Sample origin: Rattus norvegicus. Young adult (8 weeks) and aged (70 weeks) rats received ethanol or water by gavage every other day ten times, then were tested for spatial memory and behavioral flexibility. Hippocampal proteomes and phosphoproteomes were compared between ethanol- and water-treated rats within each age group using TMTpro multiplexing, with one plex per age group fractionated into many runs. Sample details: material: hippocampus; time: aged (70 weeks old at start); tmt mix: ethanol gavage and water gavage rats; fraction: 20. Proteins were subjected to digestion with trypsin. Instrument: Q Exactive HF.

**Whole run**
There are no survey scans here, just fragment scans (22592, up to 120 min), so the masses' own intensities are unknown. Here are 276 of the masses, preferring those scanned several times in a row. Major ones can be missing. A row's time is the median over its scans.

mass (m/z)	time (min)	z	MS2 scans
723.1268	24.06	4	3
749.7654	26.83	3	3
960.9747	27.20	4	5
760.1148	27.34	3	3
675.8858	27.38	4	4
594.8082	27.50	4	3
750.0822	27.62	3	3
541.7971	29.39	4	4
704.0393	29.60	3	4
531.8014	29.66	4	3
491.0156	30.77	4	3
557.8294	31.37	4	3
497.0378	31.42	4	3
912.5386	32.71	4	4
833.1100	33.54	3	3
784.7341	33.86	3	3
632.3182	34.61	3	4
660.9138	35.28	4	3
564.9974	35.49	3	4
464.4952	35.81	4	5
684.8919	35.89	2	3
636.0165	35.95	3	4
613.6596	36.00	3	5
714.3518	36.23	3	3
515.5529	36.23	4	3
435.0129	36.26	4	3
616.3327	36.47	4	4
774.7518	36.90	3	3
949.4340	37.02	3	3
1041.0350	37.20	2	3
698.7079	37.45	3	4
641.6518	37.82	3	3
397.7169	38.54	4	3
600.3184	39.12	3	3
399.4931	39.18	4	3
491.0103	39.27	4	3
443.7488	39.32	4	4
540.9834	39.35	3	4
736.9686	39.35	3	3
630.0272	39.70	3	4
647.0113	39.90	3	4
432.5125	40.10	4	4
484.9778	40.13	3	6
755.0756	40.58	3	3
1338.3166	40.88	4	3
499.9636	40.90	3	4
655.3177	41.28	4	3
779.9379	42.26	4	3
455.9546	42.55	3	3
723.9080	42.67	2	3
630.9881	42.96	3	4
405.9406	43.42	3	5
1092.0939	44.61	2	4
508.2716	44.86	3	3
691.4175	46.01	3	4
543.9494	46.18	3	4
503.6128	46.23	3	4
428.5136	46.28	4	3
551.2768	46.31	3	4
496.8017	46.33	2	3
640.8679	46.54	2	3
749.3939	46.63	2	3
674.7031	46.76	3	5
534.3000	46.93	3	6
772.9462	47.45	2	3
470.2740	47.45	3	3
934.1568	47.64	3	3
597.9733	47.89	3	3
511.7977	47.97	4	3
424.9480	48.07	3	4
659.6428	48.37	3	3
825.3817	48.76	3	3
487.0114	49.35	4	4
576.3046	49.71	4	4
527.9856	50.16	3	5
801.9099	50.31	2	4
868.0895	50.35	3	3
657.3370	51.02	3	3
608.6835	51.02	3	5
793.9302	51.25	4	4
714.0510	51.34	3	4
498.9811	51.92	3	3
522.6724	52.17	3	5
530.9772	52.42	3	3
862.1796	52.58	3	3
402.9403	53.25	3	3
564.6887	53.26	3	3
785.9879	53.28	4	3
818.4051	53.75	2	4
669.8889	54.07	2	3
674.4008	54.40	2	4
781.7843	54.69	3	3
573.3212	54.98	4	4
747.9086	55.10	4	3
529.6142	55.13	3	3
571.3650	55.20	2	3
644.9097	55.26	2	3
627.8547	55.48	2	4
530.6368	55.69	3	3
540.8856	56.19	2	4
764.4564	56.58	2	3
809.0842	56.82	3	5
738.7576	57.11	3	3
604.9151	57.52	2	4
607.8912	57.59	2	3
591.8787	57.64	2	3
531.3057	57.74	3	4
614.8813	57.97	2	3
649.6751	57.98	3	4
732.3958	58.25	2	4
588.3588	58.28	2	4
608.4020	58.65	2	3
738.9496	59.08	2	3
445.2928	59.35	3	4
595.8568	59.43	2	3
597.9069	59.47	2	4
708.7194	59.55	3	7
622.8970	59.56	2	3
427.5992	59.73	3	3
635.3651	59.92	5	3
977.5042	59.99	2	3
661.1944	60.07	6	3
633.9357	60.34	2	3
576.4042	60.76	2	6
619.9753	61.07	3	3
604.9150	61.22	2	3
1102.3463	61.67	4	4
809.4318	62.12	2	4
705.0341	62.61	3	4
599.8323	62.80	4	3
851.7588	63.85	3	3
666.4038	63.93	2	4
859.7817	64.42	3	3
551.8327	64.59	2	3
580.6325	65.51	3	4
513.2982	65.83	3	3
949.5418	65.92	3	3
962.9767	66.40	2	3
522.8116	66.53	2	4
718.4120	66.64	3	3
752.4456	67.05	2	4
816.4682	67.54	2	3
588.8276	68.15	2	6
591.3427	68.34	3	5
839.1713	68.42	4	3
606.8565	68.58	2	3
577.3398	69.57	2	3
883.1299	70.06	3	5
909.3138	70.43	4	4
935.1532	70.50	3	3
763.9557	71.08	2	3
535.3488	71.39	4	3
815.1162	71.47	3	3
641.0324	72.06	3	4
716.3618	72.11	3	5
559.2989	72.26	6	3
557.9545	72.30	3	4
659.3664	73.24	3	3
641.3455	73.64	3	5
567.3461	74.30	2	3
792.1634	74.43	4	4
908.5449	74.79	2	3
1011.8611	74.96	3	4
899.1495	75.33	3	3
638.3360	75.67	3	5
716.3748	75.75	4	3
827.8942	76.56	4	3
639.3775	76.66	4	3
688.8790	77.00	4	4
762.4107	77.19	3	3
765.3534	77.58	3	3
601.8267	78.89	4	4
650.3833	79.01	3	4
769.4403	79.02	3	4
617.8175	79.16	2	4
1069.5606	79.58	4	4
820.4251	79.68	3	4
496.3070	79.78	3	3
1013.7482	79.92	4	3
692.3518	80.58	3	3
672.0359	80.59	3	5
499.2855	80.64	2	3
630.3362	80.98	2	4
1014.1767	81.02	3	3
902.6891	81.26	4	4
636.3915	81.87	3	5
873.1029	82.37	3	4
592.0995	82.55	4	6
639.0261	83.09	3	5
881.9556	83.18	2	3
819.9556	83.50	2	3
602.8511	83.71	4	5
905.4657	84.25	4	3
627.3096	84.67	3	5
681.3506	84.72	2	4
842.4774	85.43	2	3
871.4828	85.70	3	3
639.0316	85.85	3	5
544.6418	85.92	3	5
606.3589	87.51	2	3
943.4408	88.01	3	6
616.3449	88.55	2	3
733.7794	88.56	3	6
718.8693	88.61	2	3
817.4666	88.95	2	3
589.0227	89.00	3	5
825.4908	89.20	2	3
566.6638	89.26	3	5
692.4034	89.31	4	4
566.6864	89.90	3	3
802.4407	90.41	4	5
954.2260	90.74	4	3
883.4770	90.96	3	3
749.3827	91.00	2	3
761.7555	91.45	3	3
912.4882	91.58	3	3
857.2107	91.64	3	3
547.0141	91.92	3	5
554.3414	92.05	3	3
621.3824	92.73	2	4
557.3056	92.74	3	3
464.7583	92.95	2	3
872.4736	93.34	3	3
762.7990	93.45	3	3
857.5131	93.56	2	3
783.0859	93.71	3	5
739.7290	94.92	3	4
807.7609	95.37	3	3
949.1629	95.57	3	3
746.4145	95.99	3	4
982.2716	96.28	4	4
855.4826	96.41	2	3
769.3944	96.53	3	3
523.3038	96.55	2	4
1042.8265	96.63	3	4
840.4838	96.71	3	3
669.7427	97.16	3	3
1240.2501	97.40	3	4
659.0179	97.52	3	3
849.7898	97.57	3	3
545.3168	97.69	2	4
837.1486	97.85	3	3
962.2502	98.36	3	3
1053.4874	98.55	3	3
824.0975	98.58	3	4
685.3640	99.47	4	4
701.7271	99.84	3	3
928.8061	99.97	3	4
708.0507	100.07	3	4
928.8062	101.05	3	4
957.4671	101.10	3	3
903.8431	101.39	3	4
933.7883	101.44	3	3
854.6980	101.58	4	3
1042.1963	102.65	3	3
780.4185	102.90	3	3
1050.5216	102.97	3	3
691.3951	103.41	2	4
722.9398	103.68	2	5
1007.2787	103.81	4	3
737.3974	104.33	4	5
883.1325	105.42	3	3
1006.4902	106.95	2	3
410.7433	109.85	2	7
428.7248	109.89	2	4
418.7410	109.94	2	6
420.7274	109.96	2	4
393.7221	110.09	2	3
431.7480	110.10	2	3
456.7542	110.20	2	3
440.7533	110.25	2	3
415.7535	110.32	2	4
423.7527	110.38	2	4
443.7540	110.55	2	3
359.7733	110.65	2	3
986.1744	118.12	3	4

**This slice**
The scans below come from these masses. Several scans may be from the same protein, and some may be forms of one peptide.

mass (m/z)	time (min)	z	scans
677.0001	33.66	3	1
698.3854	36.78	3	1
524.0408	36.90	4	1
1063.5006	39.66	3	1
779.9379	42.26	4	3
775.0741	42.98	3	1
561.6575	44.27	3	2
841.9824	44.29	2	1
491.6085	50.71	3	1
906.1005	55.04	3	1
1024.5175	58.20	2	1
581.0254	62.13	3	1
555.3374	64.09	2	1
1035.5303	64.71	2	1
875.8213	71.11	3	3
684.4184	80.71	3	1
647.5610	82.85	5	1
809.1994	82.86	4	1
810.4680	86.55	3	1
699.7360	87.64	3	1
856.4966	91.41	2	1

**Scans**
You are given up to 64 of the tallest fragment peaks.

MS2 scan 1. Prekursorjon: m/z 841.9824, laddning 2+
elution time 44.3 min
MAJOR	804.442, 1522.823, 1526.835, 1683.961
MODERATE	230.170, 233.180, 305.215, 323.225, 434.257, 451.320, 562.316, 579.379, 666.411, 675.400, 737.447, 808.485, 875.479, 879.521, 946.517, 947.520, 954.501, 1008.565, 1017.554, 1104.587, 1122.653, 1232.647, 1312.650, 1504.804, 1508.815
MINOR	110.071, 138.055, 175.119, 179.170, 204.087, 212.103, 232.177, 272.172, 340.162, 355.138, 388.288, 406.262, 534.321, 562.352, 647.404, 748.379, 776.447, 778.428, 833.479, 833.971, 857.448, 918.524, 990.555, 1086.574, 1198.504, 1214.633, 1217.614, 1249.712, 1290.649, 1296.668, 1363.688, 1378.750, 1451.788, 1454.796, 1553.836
Proposed sequence: (tmtpro)-EQLEAAASQK(tmtpro)
Confidence: 99%
Could also be: none close
From: Potassium voltage-gated channel subfamily KQT member 3 (Kcnq3, O88944)
Peak identities: 804.442 -> b(4); 875.479 -> b(5); 1017.554 -> b(7); 666.411 -> y(3); 737.447 -> y(4); 879.521 -> y(6); 434.257 -> b(1); 562.316 -> b(2); 451.320 -> y(1); 808.485 -> y(5); 675.400 -> b(3); 1008.565 -> y(7); 946.517 -> b(6); 305.215 -> cleaved tag; 1104.587 -> b(8); 579.379 -> y(2); 1232.647 -> b(9); 1249.712 -> y(9); 647.404 -> a(3); 1214.633 -> b(9)-H2O; 406.262 -> a(1); 776.447 -> a(4); 534.321 -> a(2); 1086.574 -> b(8)-H2O; 990.555 -> y(7)-H2O; 918.524 -> a(6); 562.352 -> y(2)-NH3

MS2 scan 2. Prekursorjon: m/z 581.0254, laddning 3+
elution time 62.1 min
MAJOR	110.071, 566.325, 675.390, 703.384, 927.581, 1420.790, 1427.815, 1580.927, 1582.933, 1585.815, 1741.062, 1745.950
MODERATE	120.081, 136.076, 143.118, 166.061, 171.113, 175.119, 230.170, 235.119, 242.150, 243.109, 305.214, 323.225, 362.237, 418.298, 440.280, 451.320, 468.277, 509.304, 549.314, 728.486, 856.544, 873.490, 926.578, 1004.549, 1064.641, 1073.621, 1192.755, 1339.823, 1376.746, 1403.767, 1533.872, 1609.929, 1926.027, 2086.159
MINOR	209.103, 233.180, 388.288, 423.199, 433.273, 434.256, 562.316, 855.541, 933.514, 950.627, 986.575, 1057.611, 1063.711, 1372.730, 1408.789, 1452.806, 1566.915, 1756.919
Proposed sequence: (tmtpro)-K(tmtpro)AAALEFLNR
Confidence: 90%
Could also be: none close
From: Stress-induced-phosphoprotein 1 (Stip1, O35814)
Peak identities: 1741.062 -> precursor; 175.119 -> y(1); 1192.755 -> b(6); 305.214 -> cleaved tag; 120.081 -> immonium F; 1004.549 -> y(9); 549.314 -> y(4); 1339.823 -> b(7); 933.514 -> y(8); 950.627 -> b(4); 1063.711 -> b(5)

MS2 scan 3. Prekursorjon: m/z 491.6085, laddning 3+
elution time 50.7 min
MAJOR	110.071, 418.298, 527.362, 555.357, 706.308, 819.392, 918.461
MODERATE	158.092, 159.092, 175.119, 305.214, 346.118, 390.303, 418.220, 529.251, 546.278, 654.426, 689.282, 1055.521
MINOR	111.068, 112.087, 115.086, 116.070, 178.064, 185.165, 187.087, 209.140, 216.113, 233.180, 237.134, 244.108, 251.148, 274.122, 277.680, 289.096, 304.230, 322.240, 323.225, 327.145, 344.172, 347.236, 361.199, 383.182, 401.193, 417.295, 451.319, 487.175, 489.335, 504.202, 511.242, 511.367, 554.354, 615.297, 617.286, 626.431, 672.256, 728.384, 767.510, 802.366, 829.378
Proposed sequence: (tmtpro)-LHVLC(cam)QGWR
Confidence: 99%
Could also be: none close
From: Elongator complex protein 1 (Elp1, Q8VHU4)
Peak identities: 110.071 -> immonium H; 418.298 -> b(1); 555.357 -> b(2); 819.392 -> y(6); 706.308 -> y(5); 527.362 -> a(2); 918.461 -> y(7); 390.303 -> a(1); 305.214 -> cleaved tag; 175.119 -> y(1); 546.278 -> y(4); 159.092 -> immonium W; 1055.521 -> y(8); 654.426 -> b(3); 418.220 -> y(3); 529.251 -> y(4)-NH3; 346.118 -> internal C(cam)QG; 689.282 -> y(5)-NH3; 158.092 -> y(1)-NH3; 289.096 -> internal C(cam)Q; 344.172 -> y(2)-NH3; 626.431 -> a(3); 209.140 -> internal HV-CO; 802.366 -> y(6)-NH3; 244.108 -> internal GW; 401.193 -> y(3)-NH3; 274.122 -> internal LC(cam); 361.199 -> y(2); 237.134 -> internal HV; 216.113 -> internal GW-CO; 112.087 -> immonium R-NH3; 767.510 -> b(4)

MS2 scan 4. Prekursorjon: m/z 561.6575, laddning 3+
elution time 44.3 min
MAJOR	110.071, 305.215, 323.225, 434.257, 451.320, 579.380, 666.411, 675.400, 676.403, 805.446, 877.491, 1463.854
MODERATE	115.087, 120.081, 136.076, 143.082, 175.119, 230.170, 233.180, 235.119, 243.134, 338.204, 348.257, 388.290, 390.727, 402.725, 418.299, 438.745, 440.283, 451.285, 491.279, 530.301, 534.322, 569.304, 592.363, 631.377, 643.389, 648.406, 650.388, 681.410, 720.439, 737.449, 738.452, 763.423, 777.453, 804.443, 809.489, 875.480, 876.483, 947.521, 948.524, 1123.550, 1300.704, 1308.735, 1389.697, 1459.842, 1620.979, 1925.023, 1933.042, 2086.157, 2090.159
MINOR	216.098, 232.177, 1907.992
The same neutral mass as scan 1, in a different charge state and at about the same time. Recurring here: that scan's b(1), b(3), b(4), b(5), y(1), y(2), y(3) and y(4).
Proposed sequence: (tmtpro)-EQLEAAASQK(tmtpro)
Confidence: 99%
Could also be: none close
From: Potassium voltage-gated channel subfamily KQT member 3 (Kcnq3, O88944)
Peak identities: 451.320 -> y(1); 666.411 -> y(3); 434.257 -> b(1); 675.400 -> b(3); 305.215 -> cleaved tag; 579.380 -> y(2); 804.443 -> b(4); 534.322 -> a(2); 875.480 -> b(5); 737.449 -> y(4); 648.406 -> y(3)-H2O

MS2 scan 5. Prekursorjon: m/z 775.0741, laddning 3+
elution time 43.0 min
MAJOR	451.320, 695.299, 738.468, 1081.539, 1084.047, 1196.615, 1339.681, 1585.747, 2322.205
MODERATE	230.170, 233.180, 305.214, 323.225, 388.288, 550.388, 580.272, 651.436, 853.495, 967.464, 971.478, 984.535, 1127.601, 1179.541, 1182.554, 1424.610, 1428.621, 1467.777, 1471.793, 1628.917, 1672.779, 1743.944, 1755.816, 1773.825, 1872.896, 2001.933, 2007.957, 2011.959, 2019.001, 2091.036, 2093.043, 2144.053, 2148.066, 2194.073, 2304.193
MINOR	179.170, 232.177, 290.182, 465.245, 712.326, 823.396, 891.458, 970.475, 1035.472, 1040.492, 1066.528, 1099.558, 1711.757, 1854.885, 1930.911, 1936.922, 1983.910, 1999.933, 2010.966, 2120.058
Proposed sequence: (tmtpro)-C(cam)DDK(tmtpro)PDMDSTVK(tmtpro)
Confidence: 99%
Could also be: none close
From: Elongator complex protein 1 (Elp1, Q8VHU4)
Peak identities: 695.299 -> b(3); 1339.681 -> b(6); 1196.615 -> y(8); 738.468 -> y(4); 451.320 -> y(1); 1585.747 -> b(8); 1628.917 -> y(9); 984.535 -> y(6); 1127.601 -> b(4); 305.214 -> cleaved tag; 580.272 -> b(2); 1773.825 -> b(10); 550.388 -> y(2); 1743.944 -> y(10); 1755.816 -> b(10)-H2O; 1872.896 -> b(11); 853.495 -> y(5); 1672.779 -> b(9); 651.436 -> y(3); 465.245 -> b(1); 1854.885 -> b(11)-H2O; 1099.558 -> y(7)

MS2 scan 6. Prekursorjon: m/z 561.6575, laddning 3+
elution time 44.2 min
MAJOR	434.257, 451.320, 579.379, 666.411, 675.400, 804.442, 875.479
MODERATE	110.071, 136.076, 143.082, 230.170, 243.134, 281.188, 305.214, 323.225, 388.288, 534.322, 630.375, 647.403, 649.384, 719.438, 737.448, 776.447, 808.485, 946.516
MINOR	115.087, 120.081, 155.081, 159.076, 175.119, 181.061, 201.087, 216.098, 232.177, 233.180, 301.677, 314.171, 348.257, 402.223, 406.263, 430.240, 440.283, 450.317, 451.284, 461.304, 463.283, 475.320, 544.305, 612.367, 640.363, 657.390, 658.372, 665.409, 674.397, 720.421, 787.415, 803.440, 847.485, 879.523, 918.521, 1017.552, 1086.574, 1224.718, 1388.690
Same precursor as scan 4 and at about the same time. The peaks in common include that scan's b(1), b(3), b(4), b(5), y(1), y(2), y(3) and y(4).
Proposed sequence: (tmtpro)-EQLEAAASQK(tmtpro)
Confidence: 99%
Could also be: none close
From: Potassium voltage-gated channel subfamily KQT member 3 (Kcnq3, O88944)
Peak identities: 804.442 -> b(4); 675.400 -> b(3); 451.320 -> y(1); 875.479 -> b(5); 666.411 -> y(3); 579.379 -> y(2); 434.257 -> b(1); 737.448 -> y(4); 946.516 -> b(6); 305.214 -> cleaved tag; 647.403 -> a(3); 243.134 -> internal LE; 534.322 -> a(2); 808.485 -> y(5); 143.082 -> internal AA; 776.447 -> a(4); 649.384 -> y(3)-NH3; 719.438 -> y(4)-H2O; 115.087 -> internal AA-CO; 216.098 -> internal SQ; 879.523 -> y(6); 159.076 -> internal AS; 1017.552 -> b(7); 658.372 -> b(3)-NH3; 201.087 -> internal EA; 847.485 -> a(5); 787.415 -> b(4)-NH3; 720.421 -> y(4)-NH3; 406.263 -> a(1); 918.521 -> a(6); 544.305 -> b(2)-H2O; 314.171 -> internal LEA; 657.390 -> b(3)-H2O; 1086.574 -> b(8)-H2O

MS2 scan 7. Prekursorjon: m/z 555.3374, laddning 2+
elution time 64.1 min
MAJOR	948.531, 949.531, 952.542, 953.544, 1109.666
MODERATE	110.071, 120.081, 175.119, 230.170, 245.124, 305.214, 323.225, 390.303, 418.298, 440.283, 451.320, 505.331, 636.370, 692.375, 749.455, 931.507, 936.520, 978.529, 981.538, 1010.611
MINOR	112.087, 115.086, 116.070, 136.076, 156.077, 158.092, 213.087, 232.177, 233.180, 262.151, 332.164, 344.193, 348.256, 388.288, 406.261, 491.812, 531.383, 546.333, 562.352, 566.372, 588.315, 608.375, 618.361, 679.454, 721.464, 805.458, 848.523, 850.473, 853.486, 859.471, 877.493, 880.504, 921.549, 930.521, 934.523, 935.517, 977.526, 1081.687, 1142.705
Proposed sequence: (tmtpro)-LSMLVSR
Confidence: 99%
Could also be: none close
From: Ankyrin repeat- and BTB/POZ domain-containing protein 3 (Abtb3, D4AC89)
Peak identities: 1109.666 -> precursor; 175.119 -> y(1); 749.455 -> b(4); 636.370 -> b(3); 418.298 -> b(1); 305.214 -> cleaved tag; 692.375 -> y(6); 505.331 -> b(2); 390.303 -> a(1); 245.124 -> y(2)-NH3; 848.523 -> b(5); 158.092 -> y(1)-NH3; 546.333 -> precursor-H2O²⁺; 262.151 -> y(2); 112.087 -> immonium R-NH3; 608.375 -> a(3); 344.193 -> y(3)-NH3; 618.361 -> b(3)-H2O; 721.464 -> a(4); 588.315 -> y(5)-NH3

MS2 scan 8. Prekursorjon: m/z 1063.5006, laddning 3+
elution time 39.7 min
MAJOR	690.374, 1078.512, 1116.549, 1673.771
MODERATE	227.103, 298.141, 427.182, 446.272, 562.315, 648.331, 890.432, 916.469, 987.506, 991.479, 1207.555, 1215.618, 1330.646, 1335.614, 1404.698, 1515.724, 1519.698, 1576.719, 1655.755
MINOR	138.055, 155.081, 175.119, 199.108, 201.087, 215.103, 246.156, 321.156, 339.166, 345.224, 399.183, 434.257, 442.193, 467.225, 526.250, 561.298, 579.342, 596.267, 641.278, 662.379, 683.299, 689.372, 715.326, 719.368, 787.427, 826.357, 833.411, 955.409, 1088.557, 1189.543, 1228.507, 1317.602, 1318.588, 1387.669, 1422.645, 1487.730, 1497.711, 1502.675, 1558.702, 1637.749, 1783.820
Proposed sequence: (tmtpro)-EQQPEAEVDGQPGPSQESTGNASDTVAR
Confidence: 99%
Could also be: none close
From: Kinase non-catalytic C-lobe domain-containing protein 1 (Kndc1, D4A8Q2)
Peak identities: 1673.771 -> y(17); 690.374 -> b(3); 1116.549 -> b(7); 1078.512 -> y(11); 916.469 -> b(5); 1515.724 -> b(11); 1519.698 -> y(15); 1207.555 -> y(12); 987.506 -> b(6); 1655.755 -> y(17)-H2O; 890.432 -> y(9); 991.479 -> y(10); 1576.719 -> y(16); 446.272 -> y(4); 562.315 -> b(2); 1330.646 -> b(9); 1215.618 -> b(8); 427.182 -> internal PEAE; 298.141 -> internal PEA; 648.331 -> y(6); 227.103 -> internal PE; 1335.614 -> y(13); 719.368 -> y(7); 662.379 -> a(3); 434.257 -> b(1); 1387.669 -> b(10); 1422.645 -> y(14); 1487.730 -> a(11); 175.119 -> y(1); 246.156 -> y(2); 596.267 -> internal PGPSQE; 833.411 -> y(8); 641.278 -> internal PEAEVD; 1497.711 -> b(11)-H2O; 155.081 -> internal PG; 201.087 -> internal EA; 1502.675 -> y(15)-NH3; 1318.588 -> y(13)-NH3; 1783.820 -> y(18)-H2O; 467.225 -> internal PGPSQ; 561.298 -> y(5); 1558.702 -> y(16)-H2O; 787.427 -> b(4); 1189.543 -> y(12)-H2O; 339.166 -> internal PGPS; 1088.557 -> a(7); 442.193 -> internal PSQE; 215.103 -> internal VD; 1317.602 -> y(13)-H2O; 526.250 -> internal PEAEV; 199.108 -> internal PE-CO; 345.224 -> y(3)

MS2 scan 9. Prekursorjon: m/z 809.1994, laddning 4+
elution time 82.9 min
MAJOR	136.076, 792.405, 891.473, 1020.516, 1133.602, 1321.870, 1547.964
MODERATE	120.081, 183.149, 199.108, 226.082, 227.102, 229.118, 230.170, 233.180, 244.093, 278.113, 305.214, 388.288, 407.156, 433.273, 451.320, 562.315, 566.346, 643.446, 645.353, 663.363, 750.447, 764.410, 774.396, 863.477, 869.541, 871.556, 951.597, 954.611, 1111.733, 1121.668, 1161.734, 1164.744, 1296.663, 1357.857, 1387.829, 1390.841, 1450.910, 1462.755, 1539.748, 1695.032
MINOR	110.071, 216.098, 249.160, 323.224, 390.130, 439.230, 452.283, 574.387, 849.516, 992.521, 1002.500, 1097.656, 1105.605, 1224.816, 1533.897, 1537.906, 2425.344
Proposed sequence: (tmtpro)-QETEVELYNEFPEPIK(tmtpro)LDK(tmtpro)
Confidence: 99%
Could also be: none close
From: Ras-related protein Rab-7a (Rab7a, P09527)
Peak identities: 1020.516 -> b(6); 792.405 -> b(4); 1321.870 -> y(6); 1547.964 -> y(8); 891.473 -> b(5); 136.076 -> immonium Y; 1133.602 -> b(7); 451.320 -> y(1); 774.396 -> b(4)-H2O; 1111.733 -> y(4); 663.363 -> b(3); 562.315 -> b(2); 645.353 -> b(3)-H2O; 120.081 -> immonium F; 566.346 -> y(2); 433.273 -> b(1); 305.214 -> cleaved tag; 1695.032 -> y(9); 1539.748 -> b(10); 278.113 -> internal YN; 244.093 -> internal NE; 227.102 -> internal PE; 764.410 -> a(4); 643.446 -> internal PIK(tmtpro); 199.108 -> internal PE-CO; 871.556 -> internal PIK(tmtpro)LD; 229.118 -> internal EV; 869.541 -> internal PEPIK(tmtpro); 1450.910 -> y(7); 1296.663 -> b(8); 407.156 -> internal YNE; 226.082 -> internal NE-H2O; 863.477 -> a(5); 1002.500 -> b(6)-H2O; 992.521 -> a(6); 2425.344 -> y(15)-NH3; 1224.816 -> y(5); 216.098 -> internal NE-CO; 1105.605 -> a(7)

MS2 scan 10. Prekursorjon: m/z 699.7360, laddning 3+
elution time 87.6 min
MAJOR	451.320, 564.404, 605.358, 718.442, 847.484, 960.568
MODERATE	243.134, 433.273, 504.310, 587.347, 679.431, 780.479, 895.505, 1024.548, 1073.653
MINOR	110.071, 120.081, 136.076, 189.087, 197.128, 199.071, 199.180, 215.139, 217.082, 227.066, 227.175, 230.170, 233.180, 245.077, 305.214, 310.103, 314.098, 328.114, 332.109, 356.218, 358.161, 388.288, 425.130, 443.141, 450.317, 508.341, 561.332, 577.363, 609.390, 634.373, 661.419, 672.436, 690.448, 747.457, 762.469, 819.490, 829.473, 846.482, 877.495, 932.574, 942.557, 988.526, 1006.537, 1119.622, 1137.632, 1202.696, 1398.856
Proposed sequence: (tmtpro)-QATLELLEDTDLK(tmtpro)
Confidence: 99%
Could also be: none close
From: Kinase non-catalytic C-lobe domain-containing protein 1 (Kndc1, D4A8Q2)
Peak identities: 847.484 -> b(5); 960.568 -> b(6); 451.320 -> y(1); 718.442 -> b(4); 605.358 -> b(3); 564.404 -> y(2); 587.347 -> b(3)-H2O; 679.431 -> y(3); 895.505 -> y(5); 780.479 -> y(4); 243.134 -> internal LE; 1024.548 -> y(6); 504.310 -> b(2); 1073.653 -> b(7); 433.273 -> b(1); 877.495 -> y(5)-H2O; 819.490 -> a(5); 1006.537 -> y(6)-H2O; 829.473 -> b(5)-H2O; 215.139 -> internal TL; 305.214 -> cleaved tag; 199.180 -> internal LL-CO; 217.082 -> internal DT; 1137.632 -> y(7); 932.574 -> a(6); 358.161 -> internal LED; 227.175 -> internal LL; 942.557 -> b(6)-H2O; 227.066 -> internal ED-H2O; 199.071 -> internal DT-H2O; 1202.696 -> b(8); 356.218 -> internal LEL; 314.098 -> internal DTD-H2O; 690.448 -> a(4); 661.419 -> y(3)-H2O; 577.363 -> a(3); 762.469 -> y(4)-H2O; 245.077 -> internal ED; 1119.622 -> y(7)-H2O; 332.109 -> internal DTD; 197.128 -> internal TL-H2O; 189.087 -> internal DT-CO

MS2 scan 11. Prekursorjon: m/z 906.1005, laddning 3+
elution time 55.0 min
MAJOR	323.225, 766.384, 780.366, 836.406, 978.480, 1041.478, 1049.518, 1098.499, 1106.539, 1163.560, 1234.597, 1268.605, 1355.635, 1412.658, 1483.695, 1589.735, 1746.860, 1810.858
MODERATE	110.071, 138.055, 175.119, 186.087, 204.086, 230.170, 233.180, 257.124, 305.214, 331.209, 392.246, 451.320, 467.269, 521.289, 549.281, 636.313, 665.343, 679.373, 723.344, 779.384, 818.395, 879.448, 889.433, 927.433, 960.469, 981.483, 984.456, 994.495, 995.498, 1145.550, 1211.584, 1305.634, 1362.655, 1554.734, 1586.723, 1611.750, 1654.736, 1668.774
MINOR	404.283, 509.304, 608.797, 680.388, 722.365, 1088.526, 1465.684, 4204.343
Proposed sequence: (tmtpro)-EGHSWRWSDGLGFSYHNFAR via the M+3 peak
Confidence: 75%
Could also be: none close
From: C-type mannose receptor 2 (Mrc2, Q4TU93), if the peptide is right
Peak identities: 1098.499 -> y(9); 1041.478 -> y(8); 1268.605 -> y(11); 1211.584 -> y(10); 175.119 -> y(1); 305.214 -> cleaved tag; 723.344 -> b(9)²⁺; 110.071 -> immonium H

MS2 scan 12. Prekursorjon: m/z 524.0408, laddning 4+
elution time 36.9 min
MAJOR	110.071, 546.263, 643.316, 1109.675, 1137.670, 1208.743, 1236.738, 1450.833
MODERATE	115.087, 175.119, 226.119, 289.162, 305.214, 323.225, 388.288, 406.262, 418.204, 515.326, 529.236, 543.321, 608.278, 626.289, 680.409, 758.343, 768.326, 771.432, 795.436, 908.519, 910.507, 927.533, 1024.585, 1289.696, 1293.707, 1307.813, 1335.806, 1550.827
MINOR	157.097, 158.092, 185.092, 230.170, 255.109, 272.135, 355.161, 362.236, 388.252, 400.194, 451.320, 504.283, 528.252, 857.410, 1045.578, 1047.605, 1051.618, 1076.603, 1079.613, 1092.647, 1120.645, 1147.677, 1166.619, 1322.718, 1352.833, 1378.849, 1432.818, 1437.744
Proposed sequence: (tmtpro)-THLDRPLVVDPQENR
Confidence: 99%
Could also be: none close
From: Voltage-dependent P/Q-type calcium channel subunit alpha-1A (Cacna1a, P54282)
Peak identities: 643.316 -> y(5); 1137.670 -> b(7); 1236.738 -> b(8); 1450.833 -> b(10); 1208.743 -> a(8); 1109.675 -> a(7); 546.263 -> y(4); 110.071 -> immonium H; 418.204 -> y(3); 529.236 -> y(4)-NH3; 289.162 -> y(2); 626.289 -> y(5)-NH3; 543.321 -> b(2); 406.262 -> b(1); 515.326 -> a(2); 1335.806 -> b(9); 175.119 -> y(1); 910.507 -> b(5)-NH3; 771.432 -> b(4); 758.343 -> y(6); 305.214 -> cleaved tag; 927.533 -> b(5); 1307.813 -> a(9); 226.119 -> internal PQ; 1550.827 -> y(13); 1024.585 -> b(6); 272.135 -> y(2)-NH3; 1120.645 -> b(7)-NH3; 400.194 -> y(3)-H2O; 1432.818 -> b(10)-H2O; 504.283 -> b(6)-NH3²⁺; 857.410 -> y(7); 1437.744 -> y(12); 528.252 -> y(4)-H2O; 355.161 -> internal PQE; 1166.619 -> y(10); 1322.718 -> y(11); 158.092 -> y(1)-NH3

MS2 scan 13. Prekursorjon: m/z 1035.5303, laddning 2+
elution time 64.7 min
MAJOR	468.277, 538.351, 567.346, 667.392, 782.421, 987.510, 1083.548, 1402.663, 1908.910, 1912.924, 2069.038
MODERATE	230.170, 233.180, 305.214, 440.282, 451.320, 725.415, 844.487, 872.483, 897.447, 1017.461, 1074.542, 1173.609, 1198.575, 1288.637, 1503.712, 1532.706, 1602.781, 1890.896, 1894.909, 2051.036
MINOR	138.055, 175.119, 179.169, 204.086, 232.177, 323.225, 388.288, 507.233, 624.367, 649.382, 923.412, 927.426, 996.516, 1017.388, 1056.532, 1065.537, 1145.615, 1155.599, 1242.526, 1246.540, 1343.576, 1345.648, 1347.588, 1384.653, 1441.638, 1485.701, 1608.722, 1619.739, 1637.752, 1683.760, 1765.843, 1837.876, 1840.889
Proposed sequence: (tmtpro)-YVTGFDSVDDESK(tmtpro)
Confidence: 99%
Could also be: none close
From: AMP deaminase 3 (Ampd3, O09178)
Peak identities: 468.277 -> b(1); 667.392 -> y(3); 1402.663 -> y(10); 987.510 -> b(6); 567.346 -> b(2); 1083.548 -> y(7); 538.351 -> y(2); 782.421 -> y(4); 1503.712 -> y(11); 897.447 -> y(5); 451.320 -> y(1); 1288.637 -> b(9); 305.214 -> cleaved tag; 440.282 -> a(1); 1602.781 -> y(12); 1074.542 -> b(7); 1198.575 -> y(8); 872.483 -> b(5); 725.415 -> b(4); 1532.706 -> b(11); 1173.609 -> b(8); 844.487 -> a(5); 996.516 -> y(6); 649.382 -> y(3)-H2O; 1345.648 -> y(9); 1619.739 -> b(12); 1155.599 -> b(8)-H2O; 1384.653 -> y(10)-H2O; 1145.615 -> a(8); 1485.701 -> y(11)-H2O; 1056.532 -> b(7)-H2O; 1065.537 -> y(7)-H2O

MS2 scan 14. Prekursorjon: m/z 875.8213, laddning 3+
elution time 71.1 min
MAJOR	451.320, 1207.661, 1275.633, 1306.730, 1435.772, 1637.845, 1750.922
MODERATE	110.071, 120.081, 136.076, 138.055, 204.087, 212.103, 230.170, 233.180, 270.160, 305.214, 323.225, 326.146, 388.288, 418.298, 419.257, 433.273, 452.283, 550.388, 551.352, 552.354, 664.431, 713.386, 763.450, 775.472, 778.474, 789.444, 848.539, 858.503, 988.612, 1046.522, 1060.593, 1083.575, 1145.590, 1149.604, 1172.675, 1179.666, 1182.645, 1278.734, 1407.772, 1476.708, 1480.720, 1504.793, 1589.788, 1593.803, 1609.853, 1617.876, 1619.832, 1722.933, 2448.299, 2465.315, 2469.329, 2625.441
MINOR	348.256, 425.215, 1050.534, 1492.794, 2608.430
Proposed sequence: none found

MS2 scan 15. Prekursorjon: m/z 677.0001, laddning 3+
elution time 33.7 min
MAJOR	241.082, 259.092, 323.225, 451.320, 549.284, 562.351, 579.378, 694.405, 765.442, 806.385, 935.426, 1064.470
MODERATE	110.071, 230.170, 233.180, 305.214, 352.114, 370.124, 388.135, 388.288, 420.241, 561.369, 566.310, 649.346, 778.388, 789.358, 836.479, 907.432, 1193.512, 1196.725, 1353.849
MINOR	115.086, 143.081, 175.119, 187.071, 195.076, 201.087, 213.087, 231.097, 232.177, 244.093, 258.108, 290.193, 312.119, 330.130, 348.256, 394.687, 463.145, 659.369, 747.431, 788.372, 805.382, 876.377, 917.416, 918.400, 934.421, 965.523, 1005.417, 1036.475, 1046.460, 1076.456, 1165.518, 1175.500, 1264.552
Proposed sequence: (tmtpro)-DEQEEEEAAN(deam)QK(tmtpro)
Confidence: 99%
Could also be: none close
From: Voltage-dependent P/Q-type calcium channel subunit alpha-1A (Cacna1a, P54282)
Peak identities: 806.385 -> b(4); 935.426 -> b(5); 451.320 -> y(1); 694.405 -> y(3); 1064.470 -> b(6); 259.092 -> internal EE; 765.442 -> y(4); 579.378 -> y(2); 562.351 -> y(2)-NH3; 549.284 -> b(2); 241.082 -> internal EE-H2O; 420.241 -> b(1); 1193.512 -> b(7); 305.214 -> cleaved tag; 836.479 -> y(5); 370.124 -> internal EEE-H2O; 778.388 -> a(4); 561.369 -> y(2)-H2O; 907.432 -> a(5); 789.358 -> b(4)-NH3; 388.135 -> internal EEE; 649.346 -> a(3); 231.097 -> internal EE-CO; 965.523 -> y(6); 1036.475 -> a(6); 1264.552 -> b(8); 258.108 -> internal EQ; 918.400 -> b(5)-NH3; 805.382 -> y(11)²⁺; 201.087 -> internal EA; 143.081 -> internal AA; 115.086 -> internal AA-CO; 187.071 -> internal AN(deam); 1175.500 -> b(7)-H2O; 1165.518 -> a(7); 917.416 -> b(5)-H2O; 290.193 -> y(2)²⁺; 312.119 -> internal EEA-H2O; 244.093 -> internal N(deam)Q; 747.431 -> y(4)-H2O; 1046.460 -> b(6)-H2O; 788.372 -> b(4)-H2O; 330.130 -> internal EEA

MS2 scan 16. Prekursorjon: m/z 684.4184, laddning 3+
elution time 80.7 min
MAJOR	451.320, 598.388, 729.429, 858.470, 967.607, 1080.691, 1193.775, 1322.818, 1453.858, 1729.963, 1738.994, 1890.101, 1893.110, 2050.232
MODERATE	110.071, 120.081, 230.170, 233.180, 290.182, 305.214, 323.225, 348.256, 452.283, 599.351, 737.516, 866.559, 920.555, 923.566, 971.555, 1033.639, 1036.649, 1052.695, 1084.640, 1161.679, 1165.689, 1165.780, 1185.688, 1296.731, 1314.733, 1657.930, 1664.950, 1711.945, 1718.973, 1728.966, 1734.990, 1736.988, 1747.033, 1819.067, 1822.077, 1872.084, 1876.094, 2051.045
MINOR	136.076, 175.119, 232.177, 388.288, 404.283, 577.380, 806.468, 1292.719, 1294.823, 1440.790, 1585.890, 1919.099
Proposed sequence: (tmtpro)-K(tmtpro)ETLLEMFK(tmtpro)
Confidence: 99%
Could also be: none close
From: Threonine--tRNA ligase 1, cytoplasmic (Tars1, Q5XHY5)
Peak identities: 1322.818 -> b(6); 1080.691 -> b(4); 1193.775 -> b(5); 451.320 -> y(1); 1453.858 -> b(7); 729.429 -> y(3); 858.470 -> y(4); 598.388 -> y(2); 967.607 -> b(3); 971.555 -> y(5); 120.081 -> immonium F; 1052.695 -> a(4); 305.214 -> cleaved tag; 866.559 -> b(2); 1314.733 -> y(8); 737.516 -> b(1); 1185.688 -> y(7); 1165.780 -> a(5); 1084.640 -> y(6); 1294.823 -> a(6)

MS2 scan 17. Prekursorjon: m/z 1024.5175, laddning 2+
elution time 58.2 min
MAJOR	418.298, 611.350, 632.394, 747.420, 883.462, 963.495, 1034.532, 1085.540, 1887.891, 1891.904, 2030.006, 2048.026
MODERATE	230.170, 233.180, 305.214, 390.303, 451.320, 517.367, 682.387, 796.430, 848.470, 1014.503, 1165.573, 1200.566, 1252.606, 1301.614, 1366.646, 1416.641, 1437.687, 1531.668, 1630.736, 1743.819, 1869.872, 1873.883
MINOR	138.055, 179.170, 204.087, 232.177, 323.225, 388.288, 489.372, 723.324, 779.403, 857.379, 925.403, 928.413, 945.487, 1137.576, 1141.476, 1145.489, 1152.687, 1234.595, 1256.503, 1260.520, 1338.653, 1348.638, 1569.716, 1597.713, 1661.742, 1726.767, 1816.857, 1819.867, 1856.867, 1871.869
Proposed sequence: (tmtpro)-LVDDTDAMSNAC(cam)K(tmtpro)
Confidence: 99%
Could also be: none close
From: Leptin receptor overlapping transcript-like 1 (Leprotl1, Q6PDU4)
Peak identities: 2048.026 -> precursor; 963.495 -> b(6); 418.298 -> b(1); 883.462 -> y(5); 747.420 -> b(4); 1085.540 -> y(7); 1034.532 -> b(7); 632.394 -> b(3); 611.350 -> y(2); 451.320 -> y(1); 682.387 -> y(3); 305.214 -> cleaved tag; 1301.614 -> y(9); 1165.573 -> b(8); 517.367 -> b(2); 796.430 -> y(4); 1416.641 -> y(10); 1366.646 -> b(10); 390.303 -> a(1); 1531.668 -> y(11); 1630.736 -> y(12); 1437.687 -> b(11); 1252.606 -> b(9); 1014.503 -> y(6); 1200.566 -> y(8); 848.470 -> b(5); 1597.713 -> b(12); 1234.595 -> b(9)-H2O; 1348.638 -> b(10)-H2O; 1137.576 -> a(8); 489.372 -> a(2); 1338.653 -> a(10); 1569.716 -> a(12); 779.403 -> y(4)-NH3; 945.487 -> b(6)-H2O

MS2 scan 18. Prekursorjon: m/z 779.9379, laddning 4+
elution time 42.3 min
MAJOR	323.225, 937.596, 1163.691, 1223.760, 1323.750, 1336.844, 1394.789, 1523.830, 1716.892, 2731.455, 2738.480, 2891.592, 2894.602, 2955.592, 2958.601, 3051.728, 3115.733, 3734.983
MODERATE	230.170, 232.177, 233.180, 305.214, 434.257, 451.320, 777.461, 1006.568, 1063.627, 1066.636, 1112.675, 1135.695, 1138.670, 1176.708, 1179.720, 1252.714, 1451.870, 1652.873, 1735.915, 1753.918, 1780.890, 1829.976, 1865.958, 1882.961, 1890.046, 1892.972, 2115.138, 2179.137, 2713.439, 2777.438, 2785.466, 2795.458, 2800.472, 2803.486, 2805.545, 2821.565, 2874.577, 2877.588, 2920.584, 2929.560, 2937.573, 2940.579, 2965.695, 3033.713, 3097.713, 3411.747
Proposed sequence: (tmtpro)-EAK(tmtpro)PEPM(ox)EEDLPENK(tmtpro)K(tmtpro)
Confidence: 90%
Could also be: none close
From: Stress-induced-phosphoprotein 1 (Stip1, O35814)
Peak identities: 1223.760 -> y(5); 1163.691 -> b(5); 1716.892 -> b(10)-CH4SO; 937.596 -> b(3); 1336.844 -> y(6); 1780.890 -> b(10); 1890.046 -> y(11)-CH4SO; 1829.976 -> b(11)-CH4SO; 451.320 -> y(1); 305.214 -> cleaved tag; 434.257 -> b(1); 1135.695 -> a(5); 1451.870 -> y(7)

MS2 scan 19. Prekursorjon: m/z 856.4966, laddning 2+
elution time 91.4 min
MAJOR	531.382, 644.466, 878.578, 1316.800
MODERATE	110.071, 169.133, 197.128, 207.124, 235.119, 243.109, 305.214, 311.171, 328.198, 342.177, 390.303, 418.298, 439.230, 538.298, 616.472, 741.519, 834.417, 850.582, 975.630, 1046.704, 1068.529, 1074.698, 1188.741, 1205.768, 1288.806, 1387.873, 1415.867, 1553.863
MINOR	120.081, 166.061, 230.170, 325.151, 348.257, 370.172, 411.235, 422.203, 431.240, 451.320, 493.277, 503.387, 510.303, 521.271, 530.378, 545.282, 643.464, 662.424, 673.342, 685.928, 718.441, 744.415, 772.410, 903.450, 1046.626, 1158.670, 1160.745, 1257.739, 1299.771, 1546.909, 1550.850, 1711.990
Proposed sequence: (tmtpro)-LLIPHPVNQVMF
Confidence: 99%
Could also be: none close
From: a variant or close relative of Elongator complex protein 1 (Elp1, Q8VHU4)
Peak identities: 644.466 -> b(3); 878.578 -> b(5); 531.382 -> b(2); 1316.800 -> b(9); 418.298 -> b(1); 1188.741 -> b(8); 439.230 -> internal PVNQ; 850.582 -> a(5); 1046.704 -> a(7); 311.171 -> internal PVN; 1074.698 -> b(7); 235.119 -> internal PH; 207.124 -> internal PH-CO; 1415.867 -> b(10); 169.133 -> internal PV-CO; 243.109 -> internal NQ; 538.298 -> internal PVNQV; 1288.806 -> a(9); 197.128 -> internal PV; 741.519 -> b(4); 342.177 -> internal VNQ; 975.630 -> b(6); 616.472 -> a(3); 1068.529 -> y(9); 1387.873 -> a(10); 110.071 -> immonium H; 390.303 -> a(1); 834.417 -> y(7); 305.214 -> cleaved tag; 1160.745 -> a(8); 673.342 -> internal PHPVNQ; 1711.990 -> precursor; 431.240 -> internal PHPV; 120.081 -> immonium F; 503.387 -> a(2); 1299.771 -> b(9)-NH3; 545.282 -> internal PHPVN; 1546.909 -> b(11)

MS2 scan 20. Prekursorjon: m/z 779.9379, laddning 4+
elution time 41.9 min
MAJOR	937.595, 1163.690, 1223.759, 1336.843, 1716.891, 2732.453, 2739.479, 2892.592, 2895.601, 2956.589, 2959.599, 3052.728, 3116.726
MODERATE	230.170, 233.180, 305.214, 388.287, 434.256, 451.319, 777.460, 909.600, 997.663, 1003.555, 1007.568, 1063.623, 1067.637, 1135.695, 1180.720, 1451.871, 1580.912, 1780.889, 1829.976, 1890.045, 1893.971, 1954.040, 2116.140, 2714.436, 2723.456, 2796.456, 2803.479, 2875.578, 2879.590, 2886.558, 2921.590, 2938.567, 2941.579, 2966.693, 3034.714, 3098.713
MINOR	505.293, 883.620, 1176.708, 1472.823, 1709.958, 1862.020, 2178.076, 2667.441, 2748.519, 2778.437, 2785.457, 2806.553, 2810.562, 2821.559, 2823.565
The same precursor as scan 18 and at about the same time. Recurring here: scan 18's b(1), b(3), b(5), b(10), y(1), y(5), y(6) and y(7).
Proposed sequence: (tmtpro)-EAK(tmtpro)PEPM(ox)EEDLPENK(tmtpro)K(tmtpro)
Confidence: 99%
Could also be: none close
From: Stress-induced-phosphoprotein 1 (Stip1, O35814)
Peak identities: 3116.726 -> precursor; 1223.759 -> y(5); 1163.690 -> b(5); 937.595 -> b(3); 1336.843 -> y(6); 1716.891 -> b(10)-CH4SO; 1890.045 -> y(11)-CH4SO; 1780.889 -> b(10); 1954.040 -> y(11); 451.319 -> y(1); 1829.976 -> b(11)-CH4SO; 997.663 -> y(3); 2116.140 -> y(13)-CH4SO; 434.256 -> b(1); 305.214 -> cleaved tag; 1135.695 -> a(5); 1893.971 -> b(11); 909.600 -> a(3); 1451.871 -> y(7); 1580.912 -> y(8); 505.293 -> b(2); 1709.958 -> y(9); 1472.823 -> b(8)-CH4SO; 883.620 -> y(2)

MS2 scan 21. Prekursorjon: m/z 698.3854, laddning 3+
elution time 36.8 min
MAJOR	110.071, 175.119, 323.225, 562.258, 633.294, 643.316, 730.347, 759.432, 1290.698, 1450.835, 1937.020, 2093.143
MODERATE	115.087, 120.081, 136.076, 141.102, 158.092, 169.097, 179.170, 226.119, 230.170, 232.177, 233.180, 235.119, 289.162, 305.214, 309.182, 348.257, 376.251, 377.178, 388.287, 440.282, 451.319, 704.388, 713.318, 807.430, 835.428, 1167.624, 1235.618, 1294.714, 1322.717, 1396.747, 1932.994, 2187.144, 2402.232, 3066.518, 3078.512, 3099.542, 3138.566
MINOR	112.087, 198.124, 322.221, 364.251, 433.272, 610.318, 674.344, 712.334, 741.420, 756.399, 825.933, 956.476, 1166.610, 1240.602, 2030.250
The same neutral mass as scan 12, at another charge and at about the same time. The peaks in common include scan 12's b(10), y(1), y(2), y(5), y(10) and y(11).
Proposed sequence: (tmtpro)-THLDRPLVVDPQENR
Confidence: 90%
Could also be: none close
From: Voltage-dependent P/Q-type calcium channel subunit alpha-1A (Cacna1a, P54282)
Peak identities: 643.316 -> y(5); 1450.835 -> b(10); 175.119 -> y(1); 110.071 -> immonium H; 2093.143 -> precursor; 305.214 -> cleaved tag; 1322.717 -> y(11); 158.092 -> y(1)-NH3; 289.162 -> y(2); 956.476 -> y(8); 1166.610 -> y(10); 112.087 -> immonium R-NH3

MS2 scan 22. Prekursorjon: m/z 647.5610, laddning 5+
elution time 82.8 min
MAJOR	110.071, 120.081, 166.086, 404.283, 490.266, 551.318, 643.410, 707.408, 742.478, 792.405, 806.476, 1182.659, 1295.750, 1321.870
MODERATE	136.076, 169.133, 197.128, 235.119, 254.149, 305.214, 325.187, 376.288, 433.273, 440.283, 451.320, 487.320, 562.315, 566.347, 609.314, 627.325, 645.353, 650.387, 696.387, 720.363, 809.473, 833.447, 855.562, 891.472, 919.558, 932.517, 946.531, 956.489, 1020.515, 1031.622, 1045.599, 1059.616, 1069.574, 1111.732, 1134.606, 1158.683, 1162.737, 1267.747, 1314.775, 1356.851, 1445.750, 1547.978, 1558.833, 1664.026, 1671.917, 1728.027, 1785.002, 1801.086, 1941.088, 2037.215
The same neutral mass as scan 9, in a different charge state and at about the same time. The peaks in common include that scan's b(4), b(5), b(6), y(1), y(2), y(4), y(6) and y(8).
Proposed sequence: (tmtpro)-QETEVELYNEFPEPIK(tmtpro)LDK(tmtpro)
Confidence: 99%
Could also be: none close
From: Ras-related protein Rab-7a (Rab7a, P09527)
Peak identities: 120.081 -> immonium F; 792.405 -> b(4); 1321.870 -> y(6); 1020.515 -> b(6); 136.076 -> immonium Y; 451.320 -> y(1); 305.214 -> cleaved tag; 1547.978 -> y(8); 1111.732 -> y(4); 562.315 -> b(2); 566.347 -> y(2); 891.472 -> b(5); 645.353 -> b(3)-H2O; 433.273 -> b(1)

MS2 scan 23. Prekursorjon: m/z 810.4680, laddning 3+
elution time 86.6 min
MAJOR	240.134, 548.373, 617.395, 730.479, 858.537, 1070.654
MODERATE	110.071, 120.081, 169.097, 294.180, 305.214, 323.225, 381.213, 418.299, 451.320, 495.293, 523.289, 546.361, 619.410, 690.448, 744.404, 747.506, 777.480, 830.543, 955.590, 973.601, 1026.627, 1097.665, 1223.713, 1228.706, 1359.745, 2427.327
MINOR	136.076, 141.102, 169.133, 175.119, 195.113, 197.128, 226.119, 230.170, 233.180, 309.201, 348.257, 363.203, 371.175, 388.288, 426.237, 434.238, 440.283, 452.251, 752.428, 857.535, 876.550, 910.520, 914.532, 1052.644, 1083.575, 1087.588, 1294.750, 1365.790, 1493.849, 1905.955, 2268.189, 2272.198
Proposed sequence: (tmtpro)-LQALQPAAMMPPVSAAPK(tmtpro)
Confidence: 99%
Could also be: none close
From: Disintegrin and metalloproteinase domain-containing protein 17 (Adam17, Q9Z1K9)
Peak identities: 858.537 -> b(5); 1070.654 -> y(8); 548.373 -> y(2); 730.479 -> b(4); 617.395 -> b(3); 240.134 -> internal PAA; 1097.665 -> b(8); 451.320 -> y(1); 777.480 -> y(5); 619.410 -> y(3); 169.097 -> internal PA; 973.601 -> y(7); 546.361 -> b(2); 1026.627 -> b(7); 523.289 -> internal PPVSAA; 1228.706 -> b(9); 955.590 -> b(6); 294.180 -> internal PPV; 418.299 -> b(1); 690.448 -> y(4); 830.543 -> a(5); 1359.745 -> b(10); 305.214 -> cleaved tag; 381.213 -> internal PPVS; 141.102 -> internal PA-CO; 452.251 -> internal PPVSA; 371.175 -> internal PAAM; 169.133 -> internal PV-CO; 226.119 -> internal QP; 876.550 -> y(6); 1052.644 -> y(8)-H2O; 197.128 -> internal PV; 195.113 -> internal PP; 426.237 -> internal PVSAA

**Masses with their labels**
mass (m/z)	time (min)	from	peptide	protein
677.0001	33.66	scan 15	(tmtpro)-DEQEEEEAAN(deam)QK(tmtpro)	Cacna1a
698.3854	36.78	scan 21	(tmtpro)-THLDRPLVVDPQENR	Cacna1a
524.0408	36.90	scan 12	(tmtpro)-THLDRPLVVDPQENR	Cacna1a
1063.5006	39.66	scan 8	(tmtpro)-EQQPEAEVDGQPGPSQESTGNASDTVAR	Kndc1
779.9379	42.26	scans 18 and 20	(tmtpro)-EAK(tmtpro)PEPM(ox)EEDLPENK(tmtpro)K(tmtpro)	Stip1
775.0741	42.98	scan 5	(tmtpro)-C(cam)DDK(tmtpro)PDMDSTVK(tmtpro)	Elp1
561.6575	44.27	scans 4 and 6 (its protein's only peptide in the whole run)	(tmtpro)-EQLEAAASQK(tmtpro)	Kcnq3 (rests on one peptide)
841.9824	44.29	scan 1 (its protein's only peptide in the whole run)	(tmtpro)-EQLEAAASQK(tmtpro)	Kcnq3 (rests on one peptide)
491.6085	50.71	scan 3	(tmtpro)-LHVLC(cam)QGWR	Elp1
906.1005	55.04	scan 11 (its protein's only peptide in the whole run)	(tmtpro)-EGHSWRWSDGLGFSYHNFAR via the M+3 peak (uncertain)	Mrc2, if the peptide is right (rests on one peptide)
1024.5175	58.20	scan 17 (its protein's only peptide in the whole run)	(tmtpro)-LVDDTDAMSNAC(cam)K(tmtpro)	Leprotl1 (rests on one peptide)
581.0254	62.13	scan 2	(tmtpro)-K(tmtpro)AAALEFLNR	Stip1
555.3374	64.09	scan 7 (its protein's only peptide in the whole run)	(tmtpro)-LSMLVSR	Abtb3 (rests on one peptide)
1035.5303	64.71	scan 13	(tmtpro)-YVTGFDSVDDESK(tmtpro)	Ampd3
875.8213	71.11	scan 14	not assigned	-
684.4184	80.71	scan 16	(tmtpro)-K(tmtpro)ETLLEMFK(tmtpro)	Tars1
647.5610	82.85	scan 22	(tmtpro)-QETEVELYNEFPEPIK(tmtpro)LDK(tmtpro)	Rab7a
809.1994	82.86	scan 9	(tmtpro)-QETEVELYNEFPEPIK(tmtpro)LDK(tmtpro)	Rab7a
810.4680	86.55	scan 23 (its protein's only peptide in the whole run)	(tmtpro)-LQALQPAAMMPPVSAAPK(tmtpro)	Adam17 (rests on one peptide)
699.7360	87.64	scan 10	(tmtpro)-QATLELLEDTDLK(tmtpro)	Kndc1
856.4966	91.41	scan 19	(tmtpro)-LLIPHPVNQVMF	a variant or close relative of Elp1

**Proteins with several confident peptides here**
- Scans 2, 18 and 20: 2 peptides of Stress-induced-phosphoprotein 1 (Stip1, O35814). These scans cover residues 78-87 and 208-223 of its 543 residues.
- Scans 3, 5 and 19: 3 peptides of Elongator complex protein 1 (Elp1, Q8VHU4) or of its close relatives.
- Scans 8 and 10: 2 peptides of Kinase non-catalytic C-lobe domain-containing protein 1 (Kndc1, D4A8Q2). These scans cover residues 730-742 and 1031-1058 of its 1742 residues.
- Scans 12, 15 and 21: 2 peptides of Voltage-dependent P/Q-type calcium channel subunit alpha-1A (Cacna1a, P54282). These scans cover residues 728-739 and 818-832 of its 2212 residues.